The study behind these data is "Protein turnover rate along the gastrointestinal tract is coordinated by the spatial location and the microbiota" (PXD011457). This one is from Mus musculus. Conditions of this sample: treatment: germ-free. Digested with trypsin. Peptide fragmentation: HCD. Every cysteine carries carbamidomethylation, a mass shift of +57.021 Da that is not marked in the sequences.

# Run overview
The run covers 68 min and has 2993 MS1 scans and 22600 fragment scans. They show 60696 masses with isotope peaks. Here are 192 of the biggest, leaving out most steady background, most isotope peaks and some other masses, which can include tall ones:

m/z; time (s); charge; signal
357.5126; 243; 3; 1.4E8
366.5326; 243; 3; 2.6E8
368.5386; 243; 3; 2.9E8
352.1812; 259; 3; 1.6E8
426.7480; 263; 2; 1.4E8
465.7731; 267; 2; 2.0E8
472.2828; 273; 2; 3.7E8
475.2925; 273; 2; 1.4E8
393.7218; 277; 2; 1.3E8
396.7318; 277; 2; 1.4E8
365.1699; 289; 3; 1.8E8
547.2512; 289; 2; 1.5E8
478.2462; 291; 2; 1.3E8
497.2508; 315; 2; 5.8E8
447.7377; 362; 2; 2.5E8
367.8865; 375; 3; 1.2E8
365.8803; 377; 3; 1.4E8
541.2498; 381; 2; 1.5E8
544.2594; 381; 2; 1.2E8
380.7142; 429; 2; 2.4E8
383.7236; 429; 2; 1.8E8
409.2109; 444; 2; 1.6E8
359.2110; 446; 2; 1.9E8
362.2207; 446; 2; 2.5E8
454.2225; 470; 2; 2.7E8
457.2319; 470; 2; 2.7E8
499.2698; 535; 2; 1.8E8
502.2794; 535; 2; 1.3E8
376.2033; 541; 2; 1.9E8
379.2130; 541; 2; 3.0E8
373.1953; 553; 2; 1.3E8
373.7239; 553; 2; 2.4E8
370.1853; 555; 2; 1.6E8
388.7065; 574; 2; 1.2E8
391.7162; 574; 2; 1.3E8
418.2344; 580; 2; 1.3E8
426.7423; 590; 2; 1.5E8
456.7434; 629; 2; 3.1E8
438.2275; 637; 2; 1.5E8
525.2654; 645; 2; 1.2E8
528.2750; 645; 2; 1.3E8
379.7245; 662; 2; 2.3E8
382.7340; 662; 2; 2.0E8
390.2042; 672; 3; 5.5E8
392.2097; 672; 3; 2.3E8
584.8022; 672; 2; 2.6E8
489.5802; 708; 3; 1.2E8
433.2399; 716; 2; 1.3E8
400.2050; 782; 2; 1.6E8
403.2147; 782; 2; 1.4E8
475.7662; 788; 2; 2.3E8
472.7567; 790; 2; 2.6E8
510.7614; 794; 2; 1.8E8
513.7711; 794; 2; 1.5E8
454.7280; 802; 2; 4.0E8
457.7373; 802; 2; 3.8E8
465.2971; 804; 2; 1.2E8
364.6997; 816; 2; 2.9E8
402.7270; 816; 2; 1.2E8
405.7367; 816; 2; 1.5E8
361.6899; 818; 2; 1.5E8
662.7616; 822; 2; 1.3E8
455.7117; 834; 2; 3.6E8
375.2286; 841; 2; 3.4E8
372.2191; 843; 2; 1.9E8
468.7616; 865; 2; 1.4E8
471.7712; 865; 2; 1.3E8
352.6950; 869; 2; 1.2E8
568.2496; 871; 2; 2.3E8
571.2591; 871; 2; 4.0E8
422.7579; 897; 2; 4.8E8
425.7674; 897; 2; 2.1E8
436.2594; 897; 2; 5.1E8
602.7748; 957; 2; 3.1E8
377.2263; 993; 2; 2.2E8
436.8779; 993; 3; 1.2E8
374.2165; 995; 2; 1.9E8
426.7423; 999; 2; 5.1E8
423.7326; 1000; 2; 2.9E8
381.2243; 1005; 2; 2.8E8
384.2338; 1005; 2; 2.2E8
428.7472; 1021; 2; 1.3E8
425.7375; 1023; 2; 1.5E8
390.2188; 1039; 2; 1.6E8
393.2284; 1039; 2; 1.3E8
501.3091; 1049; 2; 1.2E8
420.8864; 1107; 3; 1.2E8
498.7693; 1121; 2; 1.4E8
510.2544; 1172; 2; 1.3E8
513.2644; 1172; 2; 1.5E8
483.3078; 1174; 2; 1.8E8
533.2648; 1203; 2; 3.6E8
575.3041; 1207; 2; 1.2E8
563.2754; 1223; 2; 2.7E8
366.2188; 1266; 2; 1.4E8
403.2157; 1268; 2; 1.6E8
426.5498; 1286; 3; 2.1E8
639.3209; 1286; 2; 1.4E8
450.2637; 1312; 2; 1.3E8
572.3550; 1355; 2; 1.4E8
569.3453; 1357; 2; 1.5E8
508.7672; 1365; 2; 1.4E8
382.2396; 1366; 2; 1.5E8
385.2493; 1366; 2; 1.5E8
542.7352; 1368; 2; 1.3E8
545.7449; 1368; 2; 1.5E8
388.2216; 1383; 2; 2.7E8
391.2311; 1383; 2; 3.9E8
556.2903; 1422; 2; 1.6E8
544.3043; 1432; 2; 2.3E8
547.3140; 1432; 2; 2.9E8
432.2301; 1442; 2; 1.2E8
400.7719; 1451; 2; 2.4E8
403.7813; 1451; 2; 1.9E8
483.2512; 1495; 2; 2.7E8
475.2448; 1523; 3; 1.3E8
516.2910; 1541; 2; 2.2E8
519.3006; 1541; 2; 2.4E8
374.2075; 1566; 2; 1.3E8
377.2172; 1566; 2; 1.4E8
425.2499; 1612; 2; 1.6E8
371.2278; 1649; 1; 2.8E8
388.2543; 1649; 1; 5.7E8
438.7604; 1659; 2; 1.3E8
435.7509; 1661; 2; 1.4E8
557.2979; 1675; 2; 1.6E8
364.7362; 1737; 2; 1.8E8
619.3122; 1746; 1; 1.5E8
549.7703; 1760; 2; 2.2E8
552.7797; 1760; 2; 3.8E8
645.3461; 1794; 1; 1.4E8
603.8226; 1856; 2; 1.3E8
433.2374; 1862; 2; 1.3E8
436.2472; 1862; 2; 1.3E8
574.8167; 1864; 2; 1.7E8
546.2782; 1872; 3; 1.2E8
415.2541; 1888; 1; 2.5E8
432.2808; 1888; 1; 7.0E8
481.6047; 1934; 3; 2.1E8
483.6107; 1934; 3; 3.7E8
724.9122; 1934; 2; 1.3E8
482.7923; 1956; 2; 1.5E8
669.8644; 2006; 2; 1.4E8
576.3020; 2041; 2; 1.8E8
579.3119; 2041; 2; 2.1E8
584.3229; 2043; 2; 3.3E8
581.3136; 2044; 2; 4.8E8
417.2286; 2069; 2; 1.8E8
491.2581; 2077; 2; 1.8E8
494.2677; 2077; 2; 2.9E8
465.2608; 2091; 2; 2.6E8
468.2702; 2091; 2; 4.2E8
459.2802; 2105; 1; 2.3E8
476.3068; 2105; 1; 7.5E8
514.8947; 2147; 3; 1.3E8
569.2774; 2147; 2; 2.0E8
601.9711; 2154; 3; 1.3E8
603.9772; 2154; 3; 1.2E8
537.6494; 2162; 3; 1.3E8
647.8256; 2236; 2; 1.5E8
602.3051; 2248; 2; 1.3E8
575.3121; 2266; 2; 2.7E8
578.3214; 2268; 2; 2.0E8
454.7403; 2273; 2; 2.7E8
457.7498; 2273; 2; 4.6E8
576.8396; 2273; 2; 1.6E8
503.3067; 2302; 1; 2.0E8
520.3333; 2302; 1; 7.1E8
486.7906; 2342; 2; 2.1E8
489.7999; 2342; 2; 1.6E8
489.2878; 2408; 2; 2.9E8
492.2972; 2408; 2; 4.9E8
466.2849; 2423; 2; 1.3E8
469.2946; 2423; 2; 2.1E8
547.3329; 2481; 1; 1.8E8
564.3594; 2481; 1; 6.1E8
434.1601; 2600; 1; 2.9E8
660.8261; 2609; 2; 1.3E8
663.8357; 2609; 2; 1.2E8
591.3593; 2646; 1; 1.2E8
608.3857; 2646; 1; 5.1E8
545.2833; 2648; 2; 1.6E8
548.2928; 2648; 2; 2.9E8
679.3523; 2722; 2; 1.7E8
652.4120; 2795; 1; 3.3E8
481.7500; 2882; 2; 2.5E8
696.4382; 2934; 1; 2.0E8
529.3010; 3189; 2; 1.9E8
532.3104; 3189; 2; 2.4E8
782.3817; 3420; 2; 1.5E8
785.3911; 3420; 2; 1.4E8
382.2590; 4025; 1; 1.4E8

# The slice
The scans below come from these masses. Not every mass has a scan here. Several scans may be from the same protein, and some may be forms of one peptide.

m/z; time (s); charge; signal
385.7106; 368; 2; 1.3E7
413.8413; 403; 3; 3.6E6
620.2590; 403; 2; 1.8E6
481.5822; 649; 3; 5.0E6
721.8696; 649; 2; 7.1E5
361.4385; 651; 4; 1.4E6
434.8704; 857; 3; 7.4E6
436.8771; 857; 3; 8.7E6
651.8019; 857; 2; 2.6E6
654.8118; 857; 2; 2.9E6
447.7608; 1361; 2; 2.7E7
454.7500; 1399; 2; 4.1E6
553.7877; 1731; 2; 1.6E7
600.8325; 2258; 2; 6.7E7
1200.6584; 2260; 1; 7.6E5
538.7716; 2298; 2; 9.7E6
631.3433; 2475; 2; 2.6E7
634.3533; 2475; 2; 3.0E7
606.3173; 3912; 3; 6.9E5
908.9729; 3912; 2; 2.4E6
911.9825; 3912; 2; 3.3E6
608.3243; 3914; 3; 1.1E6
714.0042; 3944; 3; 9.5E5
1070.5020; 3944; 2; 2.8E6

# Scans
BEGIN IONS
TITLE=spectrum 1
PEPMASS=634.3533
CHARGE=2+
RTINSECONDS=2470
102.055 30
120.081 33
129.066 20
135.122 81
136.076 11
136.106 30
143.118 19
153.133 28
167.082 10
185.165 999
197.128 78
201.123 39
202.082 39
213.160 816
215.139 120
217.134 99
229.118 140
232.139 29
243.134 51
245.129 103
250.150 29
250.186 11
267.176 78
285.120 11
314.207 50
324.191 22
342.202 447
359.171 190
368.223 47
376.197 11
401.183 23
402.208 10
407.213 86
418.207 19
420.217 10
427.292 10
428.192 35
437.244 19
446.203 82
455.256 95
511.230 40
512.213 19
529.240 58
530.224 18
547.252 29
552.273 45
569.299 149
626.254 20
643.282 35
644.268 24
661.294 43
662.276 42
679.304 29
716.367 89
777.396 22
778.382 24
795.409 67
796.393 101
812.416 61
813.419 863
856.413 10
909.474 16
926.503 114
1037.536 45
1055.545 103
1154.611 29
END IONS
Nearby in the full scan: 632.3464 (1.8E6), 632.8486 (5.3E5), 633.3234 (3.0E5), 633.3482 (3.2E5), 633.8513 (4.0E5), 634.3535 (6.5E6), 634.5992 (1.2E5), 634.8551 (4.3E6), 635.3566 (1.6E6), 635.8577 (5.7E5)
First choice: IVEIPFNSTNK[Label:13C(6)], probability 99%
Labelled peaks:
- Imm-E, 102.055
- Imm-F, 120.081
- y1-H2O, 135.122
- y1-NH3, 136.106
- y1, 153.133
- a2, 185.165
- internal VE-CO, 201.123
- internal NS, 202.082
- b2, 213.160
- internal EI-CO, 215.139
- internal PF-CO, 217.134
- internal VE, 229.118
- internal EI, 243.134
- internal PF, 245.129
- y2-NH3, 250.150
- y2, 267.176
- a3, 314.207
- b3-H2O, 324.191
- b3, 342.202
- internal PFN, 359.171
- y3, 368.223
- y7^2, 407.213
- y4-H2O, 437.244
- internal PFNS, 446.203
- y4, 455.256
- internal PFNST, 547.252
- y5-NH3, 552.273
- y5, 569.299
- internal PFNSTN, 661.294
- y6, 716.367
- y7-H2O, 795.409
- y7-NH3, 796.393
- y7, 813.419
- y8-NH3, 909.474
- y8, 926.503
- y9-H2O, 1037.536
- y9, 1055.545
- y10, 1154.611

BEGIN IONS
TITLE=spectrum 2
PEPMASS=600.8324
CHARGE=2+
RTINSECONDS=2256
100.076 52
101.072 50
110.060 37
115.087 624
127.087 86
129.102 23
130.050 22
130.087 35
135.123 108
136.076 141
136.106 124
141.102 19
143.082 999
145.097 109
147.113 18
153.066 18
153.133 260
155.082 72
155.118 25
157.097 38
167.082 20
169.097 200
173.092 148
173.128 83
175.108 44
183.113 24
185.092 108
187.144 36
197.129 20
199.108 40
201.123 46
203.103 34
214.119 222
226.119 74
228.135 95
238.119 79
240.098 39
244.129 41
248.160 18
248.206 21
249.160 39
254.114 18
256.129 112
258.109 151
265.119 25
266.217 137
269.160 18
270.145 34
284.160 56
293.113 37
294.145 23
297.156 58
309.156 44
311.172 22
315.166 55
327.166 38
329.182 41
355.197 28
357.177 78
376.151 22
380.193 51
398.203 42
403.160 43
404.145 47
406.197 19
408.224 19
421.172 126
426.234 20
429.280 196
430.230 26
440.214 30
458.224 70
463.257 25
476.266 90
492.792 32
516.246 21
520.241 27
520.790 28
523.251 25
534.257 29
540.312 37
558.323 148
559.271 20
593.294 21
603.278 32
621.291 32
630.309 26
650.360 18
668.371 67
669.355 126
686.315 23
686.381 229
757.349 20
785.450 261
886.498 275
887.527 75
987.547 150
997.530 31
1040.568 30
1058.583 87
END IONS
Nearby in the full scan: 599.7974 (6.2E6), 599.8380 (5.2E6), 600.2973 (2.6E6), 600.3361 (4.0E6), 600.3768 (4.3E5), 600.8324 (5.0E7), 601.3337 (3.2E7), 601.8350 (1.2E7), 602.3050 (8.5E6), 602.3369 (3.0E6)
First choice: AAATTVQEYLK[Label:13C(6)], probability 99%
Labelled peaks:
- Imm-Q, 101.072
- a2, 115.087
- y1-H2O, 135.123
- Imm-Y, 136.076
- y1-NH3, 136.106
- b2, 143.082
- internal AT-CO, 145.097
- y1, 153.133
- internal AT-H2O, 155.082
- internal AT, 173.092
- internal TV-CO, 173.128
- internal TT-CO, 175.108
- internal TV-H2O, 183.113
- internal TT-H2O, 185.092
- internal TV, 201.123
- internal TT, 203.103
- b3, 214.119
- internal AAT-H2O, 226.119
- internal VQ, 228.135
- internal QE-H2O, 240.098
- internal AAT, 244.129
- y2-H2O, 248.206
- internal QE, 258.109
- internal EY-CO, 265.119
- y2, 266.217
- internal EY, 293.113
- b4-H2O, 297.156
- internal TVQ-H2O, 311.172
- b4, 315.166
- internal TVQ, 329.182
- internal VQE, 357.177
- b5-H2O, 398.203
- internal QEY-H2O, 403.160
- internal EYL, 406.197
- internal QEY, 421.172
- y3, 429.280
- internal TTVQ, 430.230
- internal TVQE, 458.224
- internal VQEY, 520.241
- y9-H2O^2, 520.790
- internal QEYL, 534.257
- y4-H2O, 540.312
- y4, 558.323
- y5-H2O, 668.371
- y5-NH3, 669.355
- y5, 686.381
- y6, 785.450
- y7, 886.498
- y8, 987.547
- y9-H2O, 1040.568
- y9, 1058.583

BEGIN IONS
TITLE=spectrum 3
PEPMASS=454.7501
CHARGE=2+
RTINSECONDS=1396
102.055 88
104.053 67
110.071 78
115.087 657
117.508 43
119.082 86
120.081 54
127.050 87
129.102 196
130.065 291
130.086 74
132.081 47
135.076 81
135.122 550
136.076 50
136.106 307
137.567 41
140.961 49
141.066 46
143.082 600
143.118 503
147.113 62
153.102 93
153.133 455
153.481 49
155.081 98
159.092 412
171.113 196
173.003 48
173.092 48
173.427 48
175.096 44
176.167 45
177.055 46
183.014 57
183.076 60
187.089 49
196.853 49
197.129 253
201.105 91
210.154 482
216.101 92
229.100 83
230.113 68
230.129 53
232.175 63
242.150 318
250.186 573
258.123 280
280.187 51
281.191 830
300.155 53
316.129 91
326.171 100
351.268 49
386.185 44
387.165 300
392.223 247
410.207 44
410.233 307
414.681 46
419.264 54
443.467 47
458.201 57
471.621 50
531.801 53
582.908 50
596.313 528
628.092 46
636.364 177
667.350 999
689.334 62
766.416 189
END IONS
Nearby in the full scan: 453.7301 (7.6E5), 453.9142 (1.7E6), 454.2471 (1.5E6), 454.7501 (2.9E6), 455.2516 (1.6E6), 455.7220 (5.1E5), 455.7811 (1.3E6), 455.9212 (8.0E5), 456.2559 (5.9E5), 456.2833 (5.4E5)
First choice: QIAWEQK[Label:13C(6)], probability 99%
Labelled peaks:
- Imm-E, 102.055
- y1-H2O, 135.122
- y1-NH3, 136.106
- y1, 153.133
- Imm-W, 159.092
- b2, 242.150
- y2, 281.191
- internal AWE, 387.165
- y3-H2O, 392.223
- y3, 410.233
- y4, 596.313
- y5, 667.350

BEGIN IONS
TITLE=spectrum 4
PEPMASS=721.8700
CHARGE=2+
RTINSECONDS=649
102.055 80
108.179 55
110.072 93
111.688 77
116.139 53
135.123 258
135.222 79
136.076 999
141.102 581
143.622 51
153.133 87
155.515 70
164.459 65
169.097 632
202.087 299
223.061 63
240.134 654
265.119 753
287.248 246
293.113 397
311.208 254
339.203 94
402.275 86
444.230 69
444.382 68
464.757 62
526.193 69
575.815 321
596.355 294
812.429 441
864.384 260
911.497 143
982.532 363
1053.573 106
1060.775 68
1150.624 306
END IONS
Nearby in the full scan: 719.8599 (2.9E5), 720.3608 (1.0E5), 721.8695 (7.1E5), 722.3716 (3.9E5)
First choice: YEPAAVSEHGDK[Label:13C(6)]K[Label:13C(6)], probability 99%
Labelled peaks:
- Imm-E, 102.055
- Imm-H, 110.072
- y1-H2O, 135.123
- Imm-Y, 136.076
- internal PA-CO, 141.102
- y1, 153.133
- internal PA, 169.097
- internal PAA, 240.134
- a2, 265.119
- y2, 287.248
- b2, 293.113
- internal PAAV, 339.203
- y3, 402.275
- internal HGDK[Label:13C(6)], 444.230
- y11^2, 575.815
- y5, 596.355
- y7, 812.429
- y8, 911.497
- y9, 982.532
- y10, 1053.573
- y11, 1150.624

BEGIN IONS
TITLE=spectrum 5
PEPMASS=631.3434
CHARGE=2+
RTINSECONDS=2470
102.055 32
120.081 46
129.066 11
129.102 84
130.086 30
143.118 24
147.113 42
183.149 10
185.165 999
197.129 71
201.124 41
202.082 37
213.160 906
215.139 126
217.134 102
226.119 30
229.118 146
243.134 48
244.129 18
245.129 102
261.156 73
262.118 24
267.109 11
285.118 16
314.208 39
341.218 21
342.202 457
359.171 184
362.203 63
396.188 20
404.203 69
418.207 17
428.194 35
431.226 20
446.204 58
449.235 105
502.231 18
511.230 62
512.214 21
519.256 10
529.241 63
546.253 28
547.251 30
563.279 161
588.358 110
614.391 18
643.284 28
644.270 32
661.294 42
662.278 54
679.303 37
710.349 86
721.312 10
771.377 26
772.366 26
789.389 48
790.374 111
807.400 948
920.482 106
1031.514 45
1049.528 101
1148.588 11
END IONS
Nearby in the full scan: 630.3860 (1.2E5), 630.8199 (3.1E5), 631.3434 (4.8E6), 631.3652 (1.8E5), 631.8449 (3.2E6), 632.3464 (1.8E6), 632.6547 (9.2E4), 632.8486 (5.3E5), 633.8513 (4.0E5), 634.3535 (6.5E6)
Against scan 1, this peptide measures about 6.02 Da lighter. Recurring here: scan 1's b2 and b3. Moved by the same mass: that scan's y1 to 147.113, y2 to 261.156, y3 to 362.203, y4 to 449.235, y5 to 563.279.
First choice: IVEIPFNSTNK, probability 99%
Labelled peaks:
- Imm-E, 102.055
- Imm-F, 120.081
- y1-H2O, 129.102
- y1-NH3, 130.086
- y1, 147.113
- a2, 185.165
- internal VE-CO, 201.124
- internal NS, 202.082
- b2, 213.160
- internal EI-CO, 215.139
- internal PF-CO, 217.134
- internal VE, 229.118
- internal EI, 243.134
- y2-NH3, 244.129
- internal PF, 245.129
- y2, 261.156
- internal FN, 262.118
- a3, 314.208
- b3, 342.202
- internal PFN, 359.171
- y3, 362.203
- y7^2, 404.203
- y4-H2O, 431.226
- internal PFNS, 446.204
- y4, 449.235
- y5-NH3, 546.253
- internal PFNST, 547.251
- y5, 563.279
- internal PFNSTN, 661.294
- y6, 710.349
- y7-H2O, 789.389
- y7-NH3, 790.374
- y7, 807.400
- y8, 920.482
- y9-H2O, 1031.514
- y9, 1049.528
- y10, 1148.588

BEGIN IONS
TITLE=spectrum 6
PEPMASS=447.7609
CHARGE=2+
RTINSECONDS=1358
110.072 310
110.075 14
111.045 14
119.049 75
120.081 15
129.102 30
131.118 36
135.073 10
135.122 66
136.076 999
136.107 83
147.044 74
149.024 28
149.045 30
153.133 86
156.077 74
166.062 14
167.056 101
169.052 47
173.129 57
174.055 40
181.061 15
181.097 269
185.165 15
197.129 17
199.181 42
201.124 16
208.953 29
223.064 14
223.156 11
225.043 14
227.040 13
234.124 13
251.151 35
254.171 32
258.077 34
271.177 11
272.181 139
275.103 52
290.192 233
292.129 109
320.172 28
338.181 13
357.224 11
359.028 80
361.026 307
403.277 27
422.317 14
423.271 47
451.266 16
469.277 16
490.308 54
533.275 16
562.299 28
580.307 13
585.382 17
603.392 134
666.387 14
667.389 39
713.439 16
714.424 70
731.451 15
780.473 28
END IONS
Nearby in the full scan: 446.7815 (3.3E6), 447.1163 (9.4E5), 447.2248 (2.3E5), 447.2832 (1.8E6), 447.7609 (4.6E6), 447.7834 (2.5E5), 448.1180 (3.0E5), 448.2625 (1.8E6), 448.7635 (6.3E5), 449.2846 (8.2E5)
First choice: YQLSIHK[Label:13C(6)], probability 99%
Labelled peaks:
- Imm-H, 110.072
- y1-H2O, 135.122
- Imm-Y, 136.076
- y1-NH3, 136.107
- y1, 153.133
- internal LS-CO, 173.129
- internal LS, 201.124
- internal IH-CO, 223.156
- internal IH, 251.151
- y2-H2O, 272.181
- b2-NH3, 275.103
- y2, 290.192
- b2, 292.129
- internal SIH-H2O, 320.172
- internal SIH, 338.181
- y6-H2O^2, 357.224
- y3, 403.277
- internal LSIH, 451.266
- y4, 490.308
- y5-H2O, 585.382
- y5, 603.392
- y6-H2O, 713.439
- y6-NH3, 714.424
- y6, 731.451

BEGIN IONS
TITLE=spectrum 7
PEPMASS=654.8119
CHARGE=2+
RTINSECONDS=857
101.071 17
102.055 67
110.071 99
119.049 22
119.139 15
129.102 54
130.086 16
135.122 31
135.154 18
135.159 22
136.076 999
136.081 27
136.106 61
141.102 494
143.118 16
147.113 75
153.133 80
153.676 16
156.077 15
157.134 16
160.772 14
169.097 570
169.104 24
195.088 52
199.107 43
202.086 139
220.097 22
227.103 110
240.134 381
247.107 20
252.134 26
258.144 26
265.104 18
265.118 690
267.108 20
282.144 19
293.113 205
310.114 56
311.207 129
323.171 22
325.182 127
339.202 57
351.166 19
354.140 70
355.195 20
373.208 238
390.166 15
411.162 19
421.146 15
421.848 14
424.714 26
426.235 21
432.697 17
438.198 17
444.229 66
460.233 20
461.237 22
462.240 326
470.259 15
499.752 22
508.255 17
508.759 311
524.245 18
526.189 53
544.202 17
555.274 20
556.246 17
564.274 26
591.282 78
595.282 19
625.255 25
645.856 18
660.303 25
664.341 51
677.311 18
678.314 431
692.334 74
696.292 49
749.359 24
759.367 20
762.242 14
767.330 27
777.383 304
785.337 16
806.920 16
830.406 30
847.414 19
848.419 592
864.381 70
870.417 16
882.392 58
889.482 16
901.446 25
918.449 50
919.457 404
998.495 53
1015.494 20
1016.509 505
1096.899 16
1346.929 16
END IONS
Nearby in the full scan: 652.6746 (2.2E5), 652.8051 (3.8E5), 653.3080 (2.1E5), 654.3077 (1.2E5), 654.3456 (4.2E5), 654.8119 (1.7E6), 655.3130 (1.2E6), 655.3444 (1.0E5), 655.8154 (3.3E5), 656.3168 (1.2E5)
Relative to scan 4, this peptide measures about 134.12 Da lighter. Recurring here: scan 4's b2 and y1. Shifted by that mass: that scan's y5 to 462.240 (y4 here), y7 to 678.314 (y6 here), y8 to 777.383 (y7 here), y9 to 848.419 (y8 here), y10 to 919.457 (y9 here).
First choice: YEPAAVSEHGDK[Label:13C(6)], probability 99%
Labelled peaks:
- Imm-E, 102.055
- Imm-H, 110.071
- y1-H2O, 135.122
- Imm-Y, 136.076
- y1-NH3, 136.106
- internal PA-CO, 141.102
- y1, 153.133
- internal PA, 169.097
- internal HG, 195.088
- internal EP-CO, 199.107
- internal EP, 227.103
- internal PAA, 240.134
- internal AVS, 258.144
- a2, 265.118
- internal EH, 267.108
- b2, 293.113
- internal HGD, 310.114
- y3, 325.182
- internal PAAV, 339.202
- internal SEH, 354.140
- b3, 390.166
- internal SEHG, 411.162
- y8^2, 424.714
- internal PAAVS, 426.235
- y4-H2O, 444.229
- y9^2, 460.233
- y4, 462.240
- y10-H2O^2, 499.752
- y10^2, 508.759
- internal PAAVSE, 555.274
- y11-H2O^2, 564.274
- y5, 591.282
- y6-H2O, 660.303
- y6, 678.314
- y7-H2O, 759.367
- y7, 777.383
- y8-H2O, 830.406
- y8, 848.419
- y9-H2O, 901.446
- y9, 919.457
- y10-H2O, 998.495
- y10, 1016.509

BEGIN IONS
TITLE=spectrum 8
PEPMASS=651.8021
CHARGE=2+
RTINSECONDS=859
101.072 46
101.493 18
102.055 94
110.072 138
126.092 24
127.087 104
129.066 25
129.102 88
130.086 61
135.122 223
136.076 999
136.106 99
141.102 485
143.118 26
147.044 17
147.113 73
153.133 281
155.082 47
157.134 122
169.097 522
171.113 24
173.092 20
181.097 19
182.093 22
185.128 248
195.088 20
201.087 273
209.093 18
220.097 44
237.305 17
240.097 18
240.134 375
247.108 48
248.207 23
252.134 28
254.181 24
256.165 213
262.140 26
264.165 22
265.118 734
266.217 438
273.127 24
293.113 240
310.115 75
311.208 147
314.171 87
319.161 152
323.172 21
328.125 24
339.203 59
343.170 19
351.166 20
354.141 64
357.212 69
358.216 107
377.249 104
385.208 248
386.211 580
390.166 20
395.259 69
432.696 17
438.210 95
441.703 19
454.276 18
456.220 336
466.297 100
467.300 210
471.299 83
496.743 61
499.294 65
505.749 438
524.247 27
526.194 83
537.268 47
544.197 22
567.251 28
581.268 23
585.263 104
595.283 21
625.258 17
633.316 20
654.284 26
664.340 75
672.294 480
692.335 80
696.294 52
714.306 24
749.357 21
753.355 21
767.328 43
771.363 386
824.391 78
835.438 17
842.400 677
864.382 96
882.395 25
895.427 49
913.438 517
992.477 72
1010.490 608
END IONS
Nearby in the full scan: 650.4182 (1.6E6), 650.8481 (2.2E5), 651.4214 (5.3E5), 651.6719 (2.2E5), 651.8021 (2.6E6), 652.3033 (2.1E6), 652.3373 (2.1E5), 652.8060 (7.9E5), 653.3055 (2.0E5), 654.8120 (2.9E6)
Relative to scan 7, this peptide measures about 6.02 Da lighter. Recurring here: that scan's b2 and b3. Moved by the same mass: that scan's y1 to 147.113, y3 to 319.161, y4 to 456.220, y5 to 585.263, y6 to 672.294.
First choice: YEPAAVSEHGDK, probability 99%
Labelled peaks:
- Imm-E, 102.055
- Imm-H, 110.072
- y1-H2O, 129.102
- y1-NH3, 130.086
- Imm-Y, 136.076
- internal PA-CO, 141.102
- internal AV-CO, 143.118
- y1, 147.113
- internal PA, 169.097
- internal AV, 171.113
- internal HG, 195.088
- internal PAA, 240.134
- y2, 262.140
- a2, 265.118
- b2, 293.113
- internal HGD, 310.115
- y3, 319.161
- internal PAAV, 339.203
- internal SEH, 354.141
- b3, 390.166
- y4-H2O, 438.210
- y4, 456.220
- y10-H2O^2, 496.743
- y10^2, 505.749
- y5-H2O, 567.251
- y5, 585.263
- y6-H2O, 654.284
- y6, 672.294
- y7-H2O, 753.355
- y7, 771.363
- y8-H2O, 824.391
- y8, 842.400
- y9-H2O, 895.427
- y9, 913.438
- y10-H2O, 992.477
- y10, 1010.490

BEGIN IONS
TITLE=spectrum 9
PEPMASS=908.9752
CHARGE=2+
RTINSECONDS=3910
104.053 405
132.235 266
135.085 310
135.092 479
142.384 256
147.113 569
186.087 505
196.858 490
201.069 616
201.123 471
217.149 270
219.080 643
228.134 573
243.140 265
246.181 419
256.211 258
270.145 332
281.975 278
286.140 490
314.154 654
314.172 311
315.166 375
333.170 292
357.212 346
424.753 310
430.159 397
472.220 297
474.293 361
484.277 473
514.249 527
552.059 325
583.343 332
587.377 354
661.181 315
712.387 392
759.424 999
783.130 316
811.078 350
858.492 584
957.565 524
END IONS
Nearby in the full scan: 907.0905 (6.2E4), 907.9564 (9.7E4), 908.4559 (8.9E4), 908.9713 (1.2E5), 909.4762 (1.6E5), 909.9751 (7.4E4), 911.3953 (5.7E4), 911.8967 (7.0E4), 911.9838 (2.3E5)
First choice: MSINAEDVVVGDLVEVK, probability 99%
Labelled peaks:
- Imm-M, 104.053
- y1, 147.113
- b2-H2O, 201.069
- b2, 219.080
- y2, 246.181
- internal GDL, 286.140
- b3-H2O, 314.154
- internal DVV, 314.172
- internal SIN, 315.166
- y3-H2O, 357.212
- internal NAED, 430.159
- y4, 474.293
- y5, 587.377
- y7, 759.424
- y8, 858.492
- y9, 957.565

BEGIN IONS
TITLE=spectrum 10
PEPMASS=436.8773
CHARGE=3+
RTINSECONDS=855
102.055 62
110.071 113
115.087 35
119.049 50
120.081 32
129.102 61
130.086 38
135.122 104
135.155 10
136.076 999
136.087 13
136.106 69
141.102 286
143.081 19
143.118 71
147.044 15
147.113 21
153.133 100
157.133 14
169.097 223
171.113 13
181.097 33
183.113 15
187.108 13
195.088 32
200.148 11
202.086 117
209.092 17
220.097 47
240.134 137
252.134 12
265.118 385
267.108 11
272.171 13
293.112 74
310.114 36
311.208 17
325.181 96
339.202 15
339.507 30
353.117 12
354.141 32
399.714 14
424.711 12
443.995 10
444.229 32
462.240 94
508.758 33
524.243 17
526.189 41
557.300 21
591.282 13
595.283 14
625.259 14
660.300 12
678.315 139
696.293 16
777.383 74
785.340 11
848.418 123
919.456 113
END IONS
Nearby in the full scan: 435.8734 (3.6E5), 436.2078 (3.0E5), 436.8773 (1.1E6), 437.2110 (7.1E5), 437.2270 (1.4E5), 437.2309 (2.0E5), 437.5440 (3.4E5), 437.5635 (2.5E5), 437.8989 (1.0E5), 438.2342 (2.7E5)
The same neutral mass as scan 7, in a different charge state and at about the same time. The peaks in common include scan 7's y4, y5, y6, y7, y8, y8^2, y9 and y10^2.
First choice: YEPAAVSEHGDK[Label:13C(6)], probability 99%
Labelled peaks:
- Imm-E, 102.055
- Imm-H, 110.071
- internal AA-CO, 115.087
- y1-H2O, 135.122
- Imm-Y, 136.076
- y1-NH3, 136.106
- internal PA-CO, 141.102
- internal AA, 143.081
- internal AV-CO, 143.118
- y1, 153.133
- internal PA, 169.097
- internal AV, 171.113
- internal VS, 187.108
- internal HG, 195.088
- internal PAA, 240.134
- a2, 265.118
- internal EH, 267.108
- b2, 293.112
- internal HGD, 310.114
- y3, 325.181
- internal PAAV, 339.202
- y10^3, 339.507
- internal SEH, 354.141
- y8^2, 424.711
- y4-H2O, 444.229
- y4, 462.240
- y10^2, 508.758
- y5, 591.282
- y6-H2O, 660.300
- y6, 678.315
- y7, 777.383
- y8, 848.418
- y9, 919.456

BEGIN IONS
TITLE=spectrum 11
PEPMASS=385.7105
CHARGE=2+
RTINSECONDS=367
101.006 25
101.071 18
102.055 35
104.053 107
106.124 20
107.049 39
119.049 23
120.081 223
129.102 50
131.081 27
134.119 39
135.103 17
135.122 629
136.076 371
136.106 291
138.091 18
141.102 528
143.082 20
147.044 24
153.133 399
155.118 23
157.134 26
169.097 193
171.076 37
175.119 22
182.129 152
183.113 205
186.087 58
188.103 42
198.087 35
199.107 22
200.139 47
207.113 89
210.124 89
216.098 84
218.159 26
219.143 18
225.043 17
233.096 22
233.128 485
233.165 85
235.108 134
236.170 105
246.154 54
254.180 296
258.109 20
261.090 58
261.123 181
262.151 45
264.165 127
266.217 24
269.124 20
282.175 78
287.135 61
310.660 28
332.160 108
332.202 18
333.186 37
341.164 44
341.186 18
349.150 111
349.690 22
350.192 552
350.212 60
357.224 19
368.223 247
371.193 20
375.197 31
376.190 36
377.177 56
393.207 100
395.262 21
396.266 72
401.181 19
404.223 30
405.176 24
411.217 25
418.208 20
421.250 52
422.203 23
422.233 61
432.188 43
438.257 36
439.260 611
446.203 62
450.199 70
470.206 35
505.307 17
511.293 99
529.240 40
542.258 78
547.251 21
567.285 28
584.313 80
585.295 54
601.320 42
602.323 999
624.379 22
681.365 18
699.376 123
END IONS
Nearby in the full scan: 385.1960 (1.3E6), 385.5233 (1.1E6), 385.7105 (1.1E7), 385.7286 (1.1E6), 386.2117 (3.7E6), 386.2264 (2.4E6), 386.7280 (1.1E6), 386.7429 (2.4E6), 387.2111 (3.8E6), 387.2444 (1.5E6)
First choice: APYANTK[Label:13C(6)], probability 99%
Labelled peaks:
- y1-H2O, 135.122
- Imm-Y, 136.076
- y1-NH3, 136.106
- a2, 141.102
- y1, 153.133
- b2, 169.097
- internal AN, 186.087
- internal NT-CO, 188.103
- internal NT-H2O, 198.087
- internal YA-CO, 207.113
- internal NT, 216.098
- internal PY-CO, 233.128
- internal YA, 235.108
- y2-H2O, 236.170
- y2, 254.180
- internal PY, 261.123
- internal ANT-H2O, 269.124
- internal ANT, 287.135
- b3, 332.160
- y6-H2O^2, 341.186
- internal YAN, 349.150
- y6^2, 350.192
- y3-H2O, 350.212
- y3, 368.223
- y4-H2O, 421.250
- y4-NH3, 422.233
- y4, 439.260
- internal PYAN, 446.203
- internal YANT, 450.199
- internal PYANT, 547.251
- y5-H2O, 584.313
- y5-NH3, 585.295
- y5, 602.323
- y6-H2O, 681.365
- y6, 699.376

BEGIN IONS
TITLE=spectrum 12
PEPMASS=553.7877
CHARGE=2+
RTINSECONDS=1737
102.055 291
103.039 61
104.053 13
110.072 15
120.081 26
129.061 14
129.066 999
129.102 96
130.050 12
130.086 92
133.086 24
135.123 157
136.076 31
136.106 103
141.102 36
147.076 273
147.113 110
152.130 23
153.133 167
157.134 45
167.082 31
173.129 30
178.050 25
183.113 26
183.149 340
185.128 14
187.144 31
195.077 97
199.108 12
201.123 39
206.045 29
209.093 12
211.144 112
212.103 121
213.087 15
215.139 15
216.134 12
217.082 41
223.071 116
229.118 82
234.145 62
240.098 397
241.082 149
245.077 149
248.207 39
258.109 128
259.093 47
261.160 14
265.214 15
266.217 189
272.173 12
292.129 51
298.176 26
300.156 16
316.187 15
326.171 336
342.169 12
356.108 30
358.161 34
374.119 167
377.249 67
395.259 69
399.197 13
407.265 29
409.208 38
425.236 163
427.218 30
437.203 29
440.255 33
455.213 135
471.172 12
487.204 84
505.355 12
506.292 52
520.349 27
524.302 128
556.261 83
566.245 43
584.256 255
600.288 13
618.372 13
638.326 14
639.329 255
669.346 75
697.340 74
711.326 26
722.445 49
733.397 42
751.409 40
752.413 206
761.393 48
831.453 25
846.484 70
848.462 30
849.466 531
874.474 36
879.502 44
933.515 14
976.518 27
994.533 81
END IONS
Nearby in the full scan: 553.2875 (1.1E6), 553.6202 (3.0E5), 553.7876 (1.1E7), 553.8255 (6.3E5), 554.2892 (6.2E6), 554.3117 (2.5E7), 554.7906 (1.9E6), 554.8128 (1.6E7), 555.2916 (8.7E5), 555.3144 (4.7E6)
First choice: EQPLDEELK[Label:13C(6)], probability 99%
Labelled peaks:
- a1, 102.055
- y1-H2O, 135.123
- y1-NH3, 136.106
- y1, 153.133
- b2-H2O, 240.098
- b2-NH3, 241.082
- y2-H2O, 248.207
- b2, 258.109
- y2, 266.217
- internal PLD, 326.171
- internal DEE-H2O, 356.108
- internal LDE, 358.161
- internal DEE, 374.119
- y3-H2O, 377.249
- y3, 395.259
- y7^2, 425.236
- internal PLDE, 455.213
- internal LDEE, 487.204
- y4-H2O, 506.292
- y4, 524.302
- b5-NH3, 566.245
- internal PLDEE, 584.256
- y5, 639.329
- internal PLDEEL, 697.340
- y6, 752.413
- y7-H2O, 831.453
- y7, 849.466

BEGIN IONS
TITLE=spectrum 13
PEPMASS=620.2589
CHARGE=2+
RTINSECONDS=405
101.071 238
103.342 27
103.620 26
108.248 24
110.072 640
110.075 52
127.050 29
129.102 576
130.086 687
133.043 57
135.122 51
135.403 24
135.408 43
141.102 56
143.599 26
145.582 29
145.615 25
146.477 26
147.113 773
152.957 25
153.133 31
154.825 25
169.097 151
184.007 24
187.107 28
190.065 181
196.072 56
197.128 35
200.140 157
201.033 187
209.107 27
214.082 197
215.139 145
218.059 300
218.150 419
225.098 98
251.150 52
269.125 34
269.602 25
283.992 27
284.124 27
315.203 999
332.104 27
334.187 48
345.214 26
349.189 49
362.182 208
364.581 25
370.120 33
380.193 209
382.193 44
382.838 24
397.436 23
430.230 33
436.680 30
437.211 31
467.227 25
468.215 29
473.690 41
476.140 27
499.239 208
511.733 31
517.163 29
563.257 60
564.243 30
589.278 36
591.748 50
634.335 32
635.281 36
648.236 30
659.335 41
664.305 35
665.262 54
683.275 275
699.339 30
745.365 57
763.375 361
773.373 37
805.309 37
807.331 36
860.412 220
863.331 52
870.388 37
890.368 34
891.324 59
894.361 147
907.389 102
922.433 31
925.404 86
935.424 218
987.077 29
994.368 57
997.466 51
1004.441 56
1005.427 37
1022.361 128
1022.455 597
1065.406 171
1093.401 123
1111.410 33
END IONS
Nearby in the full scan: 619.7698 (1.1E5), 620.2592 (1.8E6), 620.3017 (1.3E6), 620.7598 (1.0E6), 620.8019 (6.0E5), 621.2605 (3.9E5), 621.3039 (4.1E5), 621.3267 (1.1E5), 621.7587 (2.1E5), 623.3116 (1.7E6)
First choice: GCSGDEREMAK, probability 99%
Labelled peaks:
- y1-H2O, 129.102
- y1-NH3, 130.086
- Imm-C(cam), 133.043
- y1, 147.113
- a2, 190.065
- y2-H2O, 200.140
- b2, 218.059
- y2, 218.150
- y3, 349.189
- y6^2, 382.193
- y8^2, 468.215
- y9^2, 511.733
- y10^2, 591.748
- y5, 634.335
- y6-H2O, 745.365
- y6, 763.375
- a8, 863.331
- b8, 891.324
- y8, 935.424
- a9, 994.368
- y9-H2O, 1004.441
- y9-NH3, 1005.427
- b9, 1022.361
- y9, 1022.455
- a10, 1065.406
- b10, 1093.401
Probable co-eluting peptide: ELHSNTQDPAK, 2+, precursor 620.30. Ions: y3 315.203, b3 380.193, y4 430.230, b4 467.227, y6 659.335, y7 773.373, y8 860.412, b8 925.404, y9 997.466

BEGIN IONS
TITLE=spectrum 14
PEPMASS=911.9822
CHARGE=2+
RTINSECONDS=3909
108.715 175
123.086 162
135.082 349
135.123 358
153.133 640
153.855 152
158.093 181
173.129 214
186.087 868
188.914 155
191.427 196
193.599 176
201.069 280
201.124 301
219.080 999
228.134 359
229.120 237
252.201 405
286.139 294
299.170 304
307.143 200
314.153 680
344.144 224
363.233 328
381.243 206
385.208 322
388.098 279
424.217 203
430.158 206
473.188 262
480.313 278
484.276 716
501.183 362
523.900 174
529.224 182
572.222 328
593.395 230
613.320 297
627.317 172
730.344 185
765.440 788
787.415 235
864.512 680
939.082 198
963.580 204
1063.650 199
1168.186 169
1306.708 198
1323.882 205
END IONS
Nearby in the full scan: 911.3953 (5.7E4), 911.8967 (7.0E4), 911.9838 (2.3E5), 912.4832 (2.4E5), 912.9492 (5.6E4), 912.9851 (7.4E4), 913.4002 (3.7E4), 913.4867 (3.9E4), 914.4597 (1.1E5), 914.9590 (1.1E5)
Compared with scan 9, this peptide measures about 6.01 Da heavier. The peaks in common include that scan's b2. Moved by the same mass: that scan's y2 to 252.201, y4 to 480.313, y5 to 593.395, y7 to 765.440, y8 to 864.512.
First choice: MSINAEDVVVGDLVEVK[Label:13C(6)], probability 99%
Labelled peaks:
- y1-H2O, 135.123
- y1, 153.133
- b2-H2O, 201.069
- b2, 219.080
- y2, 252.201
- internal GDL, 286.139
- internal INA, 299.170
- b3-H2O, 314.153
- internal EDV, 344.144
- y3-H2O, 363.233
- y3, 381.243
- internal VGDL, 385.208
- internal NAED, 430.158
- y4, 480.313
- y5, 593.395
- y7, 765.440
- y8, 864.512
- y9, 963.580
- y12, 1306.708

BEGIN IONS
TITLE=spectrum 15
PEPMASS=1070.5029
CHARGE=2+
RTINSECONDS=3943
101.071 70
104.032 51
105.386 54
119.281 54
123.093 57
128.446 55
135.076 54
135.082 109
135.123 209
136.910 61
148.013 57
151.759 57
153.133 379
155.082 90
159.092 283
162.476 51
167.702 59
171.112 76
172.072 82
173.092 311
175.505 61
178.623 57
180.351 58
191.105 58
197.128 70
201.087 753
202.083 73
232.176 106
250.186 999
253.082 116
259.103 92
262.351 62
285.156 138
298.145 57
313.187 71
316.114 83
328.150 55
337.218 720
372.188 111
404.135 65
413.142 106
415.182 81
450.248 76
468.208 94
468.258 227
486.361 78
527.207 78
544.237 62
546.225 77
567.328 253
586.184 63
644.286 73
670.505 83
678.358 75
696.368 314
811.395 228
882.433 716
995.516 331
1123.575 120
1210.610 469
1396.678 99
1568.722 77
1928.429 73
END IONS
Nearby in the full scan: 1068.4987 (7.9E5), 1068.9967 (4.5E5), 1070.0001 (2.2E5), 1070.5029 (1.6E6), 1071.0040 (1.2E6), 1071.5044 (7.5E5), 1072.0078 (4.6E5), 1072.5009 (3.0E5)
First choice: AELGNSGDWSQIADEVMSPK[Label:13C(6)], probability 99%
Labelled peaks:
- Imm-Q, 101.071
- y1-H2O, 135.123
- y1, 153.133
- Imm-W, 159.092
- internal LG, 171.112
- internal GN, 172.072
- a2, 173.092
- b2, 201.087
- internal NS, 202.083
- y2-H2O, 232.176
- y2, 250.186
- internal GNS, 259.103
- internal LGN, 285.156
- internal QIA, 313.187
- internal ADE, 316.114
- y3, 337.218
- internal LGNS, 372.188
- internal ADEV, 415.182
- y4-H2O, 450.248
- b5-NH3, 468.208
- y4, 468.258
- y5, 567.328
- y6-H2O, 678.358
- y6, 696.368
- y7, 811.395
- y8, 882.433
- y9, 995.516
- y10, 1123.575
- y11, 1210.610
- y12, 1396.678
- y14, 1568.722

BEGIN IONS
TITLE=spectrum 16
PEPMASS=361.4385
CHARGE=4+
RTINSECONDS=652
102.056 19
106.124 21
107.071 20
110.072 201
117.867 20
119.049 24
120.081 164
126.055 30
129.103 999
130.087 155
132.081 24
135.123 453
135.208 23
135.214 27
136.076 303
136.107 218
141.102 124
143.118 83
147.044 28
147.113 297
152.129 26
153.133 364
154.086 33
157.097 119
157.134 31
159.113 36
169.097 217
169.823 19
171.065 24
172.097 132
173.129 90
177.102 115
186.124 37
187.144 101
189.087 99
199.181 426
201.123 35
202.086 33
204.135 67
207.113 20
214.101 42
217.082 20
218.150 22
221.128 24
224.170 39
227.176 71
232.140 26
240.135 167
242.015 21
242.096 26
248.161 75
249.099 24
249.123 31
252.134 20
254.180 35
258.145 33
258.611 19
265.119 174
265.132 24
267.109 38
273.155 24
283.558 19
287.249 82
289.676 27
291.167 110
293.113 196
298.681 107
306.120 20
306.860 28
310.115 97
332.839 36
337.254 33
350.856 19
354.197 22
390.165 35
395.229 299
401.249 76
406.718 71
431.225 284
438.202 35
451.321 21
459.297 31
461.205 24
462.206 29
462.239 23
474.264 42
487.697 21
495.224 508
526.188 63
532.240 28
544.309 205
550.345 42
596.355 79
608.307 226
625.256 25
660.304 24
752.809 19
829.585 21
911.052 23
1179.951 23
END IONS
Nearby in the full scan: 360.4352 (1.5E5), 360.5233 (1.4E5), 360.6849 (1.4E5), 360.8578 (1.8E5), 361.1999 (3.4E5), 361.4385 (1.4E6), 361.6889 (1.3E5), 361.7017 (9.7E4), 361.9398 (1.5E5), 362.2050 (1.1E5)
The same neutral mass as scan 4, in a different charge state and at about the same time. Recurring here: that scan's b2, y1, y2 and y5.
First choice: YEPAAVSEHGDK[Label:13C(6)]K[Label:13C(6)], probability 99%
Labelled peaks:
- Imm-E, 102.056
- Imm-H, 110.072
- y1-H2O, 135.123
- Imm-Y, 136.076
- y1-NH3, 136.107
- y1, 153.133
- internal PAA, 240.135
- internal AVS, 258.145
- a2, 265.119
- y2, 287.249
- y5-H2O^2, 289.676
- b2, 293.113
- y5^2, 298.681
- internal HGD, 310.115
- y6-H2O^2, 354.197
- b3, 390.165
- y7^2, 406.718
- y4, 459.297
- b4, 461.205
- b5, 532.240
- y5, 596.355

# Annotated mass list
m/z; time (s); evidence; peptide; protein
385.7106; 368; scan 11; APYANTK[Label:13C(6)]; Vil1
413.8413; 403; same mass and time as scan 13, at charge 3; GCSGDEREMAK; Vil1
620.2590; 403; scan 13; GCSGDEREMAK; Vil1
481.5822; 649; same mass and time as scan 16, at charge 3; YEPAAVSEHGDK[Label:13C(6)]K[Label:13C(6)]; Atp1a1
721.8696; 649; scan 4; YEPAAVSEHGDK[Label:13C(6)]K[Label:13C(6)]; Atp1a1
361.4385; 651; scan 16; YEPAAVSEHGDK[Label:13C(6)]K[Label:13C(6)]; Atp1a1
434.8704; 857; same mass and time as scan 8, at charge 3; YEPAAVSEHGDK; Atp1a1
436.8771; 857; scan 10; YEPAAVSEHGDK[Label:13C(6)]; Atp1a1
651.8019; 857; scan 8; YEPAAVSEHGDK; Atp1a1
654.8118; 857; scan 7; YEPAAVSEHGDK[Label:13C(6)]; Atp1a1
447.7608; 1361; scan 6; YQLSIHK[Label:13C(6)]; Atp1a1
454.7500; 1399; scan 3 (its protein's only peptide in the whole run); QIAWEQK[Label:13C(6)]; Rev3l (rests on one peptide)
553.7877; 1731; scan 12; EQPLDEELK[Label:13C(6)]; Atp1a1
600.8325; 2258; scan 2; AAATTVQEYLK[Label:13C(6)]; Vil1
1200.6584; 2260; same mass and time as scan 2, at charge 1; AAATTVQEYLK[Label:13C(6)]; Vil1
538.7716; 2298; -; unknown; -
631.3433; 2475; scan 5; IVEIPFNSTNK; Atp1a1
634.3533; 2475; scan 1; IVEIPFNSTNK[Label:13C(6)]; Atp1a1
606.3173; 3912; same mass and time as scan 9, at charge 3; MSINAEDVVVGDLVEVK; Atp1a1
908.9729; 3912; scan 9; MSINAEDVVVGDLVEVK; Atp1a1
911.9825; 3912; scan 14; MSINAEDVVVGDLVEVK[Label:13C(6)]; Atp1a1
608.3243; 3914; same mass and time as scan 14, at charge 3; MSINAEDVVVGDLVEVK[Label:13C(6)]; Atp1a1
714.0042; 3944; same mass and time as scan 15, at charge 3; AELGNSGDWSQIADEVMSPK[Label:13C(6)]; Vil1
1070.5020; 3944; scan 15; AELGNSGDWSQIADEVMSPK[Label:13C(6)]; Vil1

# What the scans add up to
- Scans 1, 4, 5, 6, 7, 8, 9, 10, 12, 14 and 16: 6 peptides of Sodium/potassium-transporting ATPase subunit alpha-1 (Atp1a1, Q8VDN2). These scans cover residues 10-22, 178-194, 477-494 and 527-535 of its 1023 residues.
- Scans 2, 11, 13 and 15: 4 peptides of Villin-1 (Vil1, Q62468). These scans cover residues 561-571, 602-608, 673-683 and 730-749 of its 827 residues.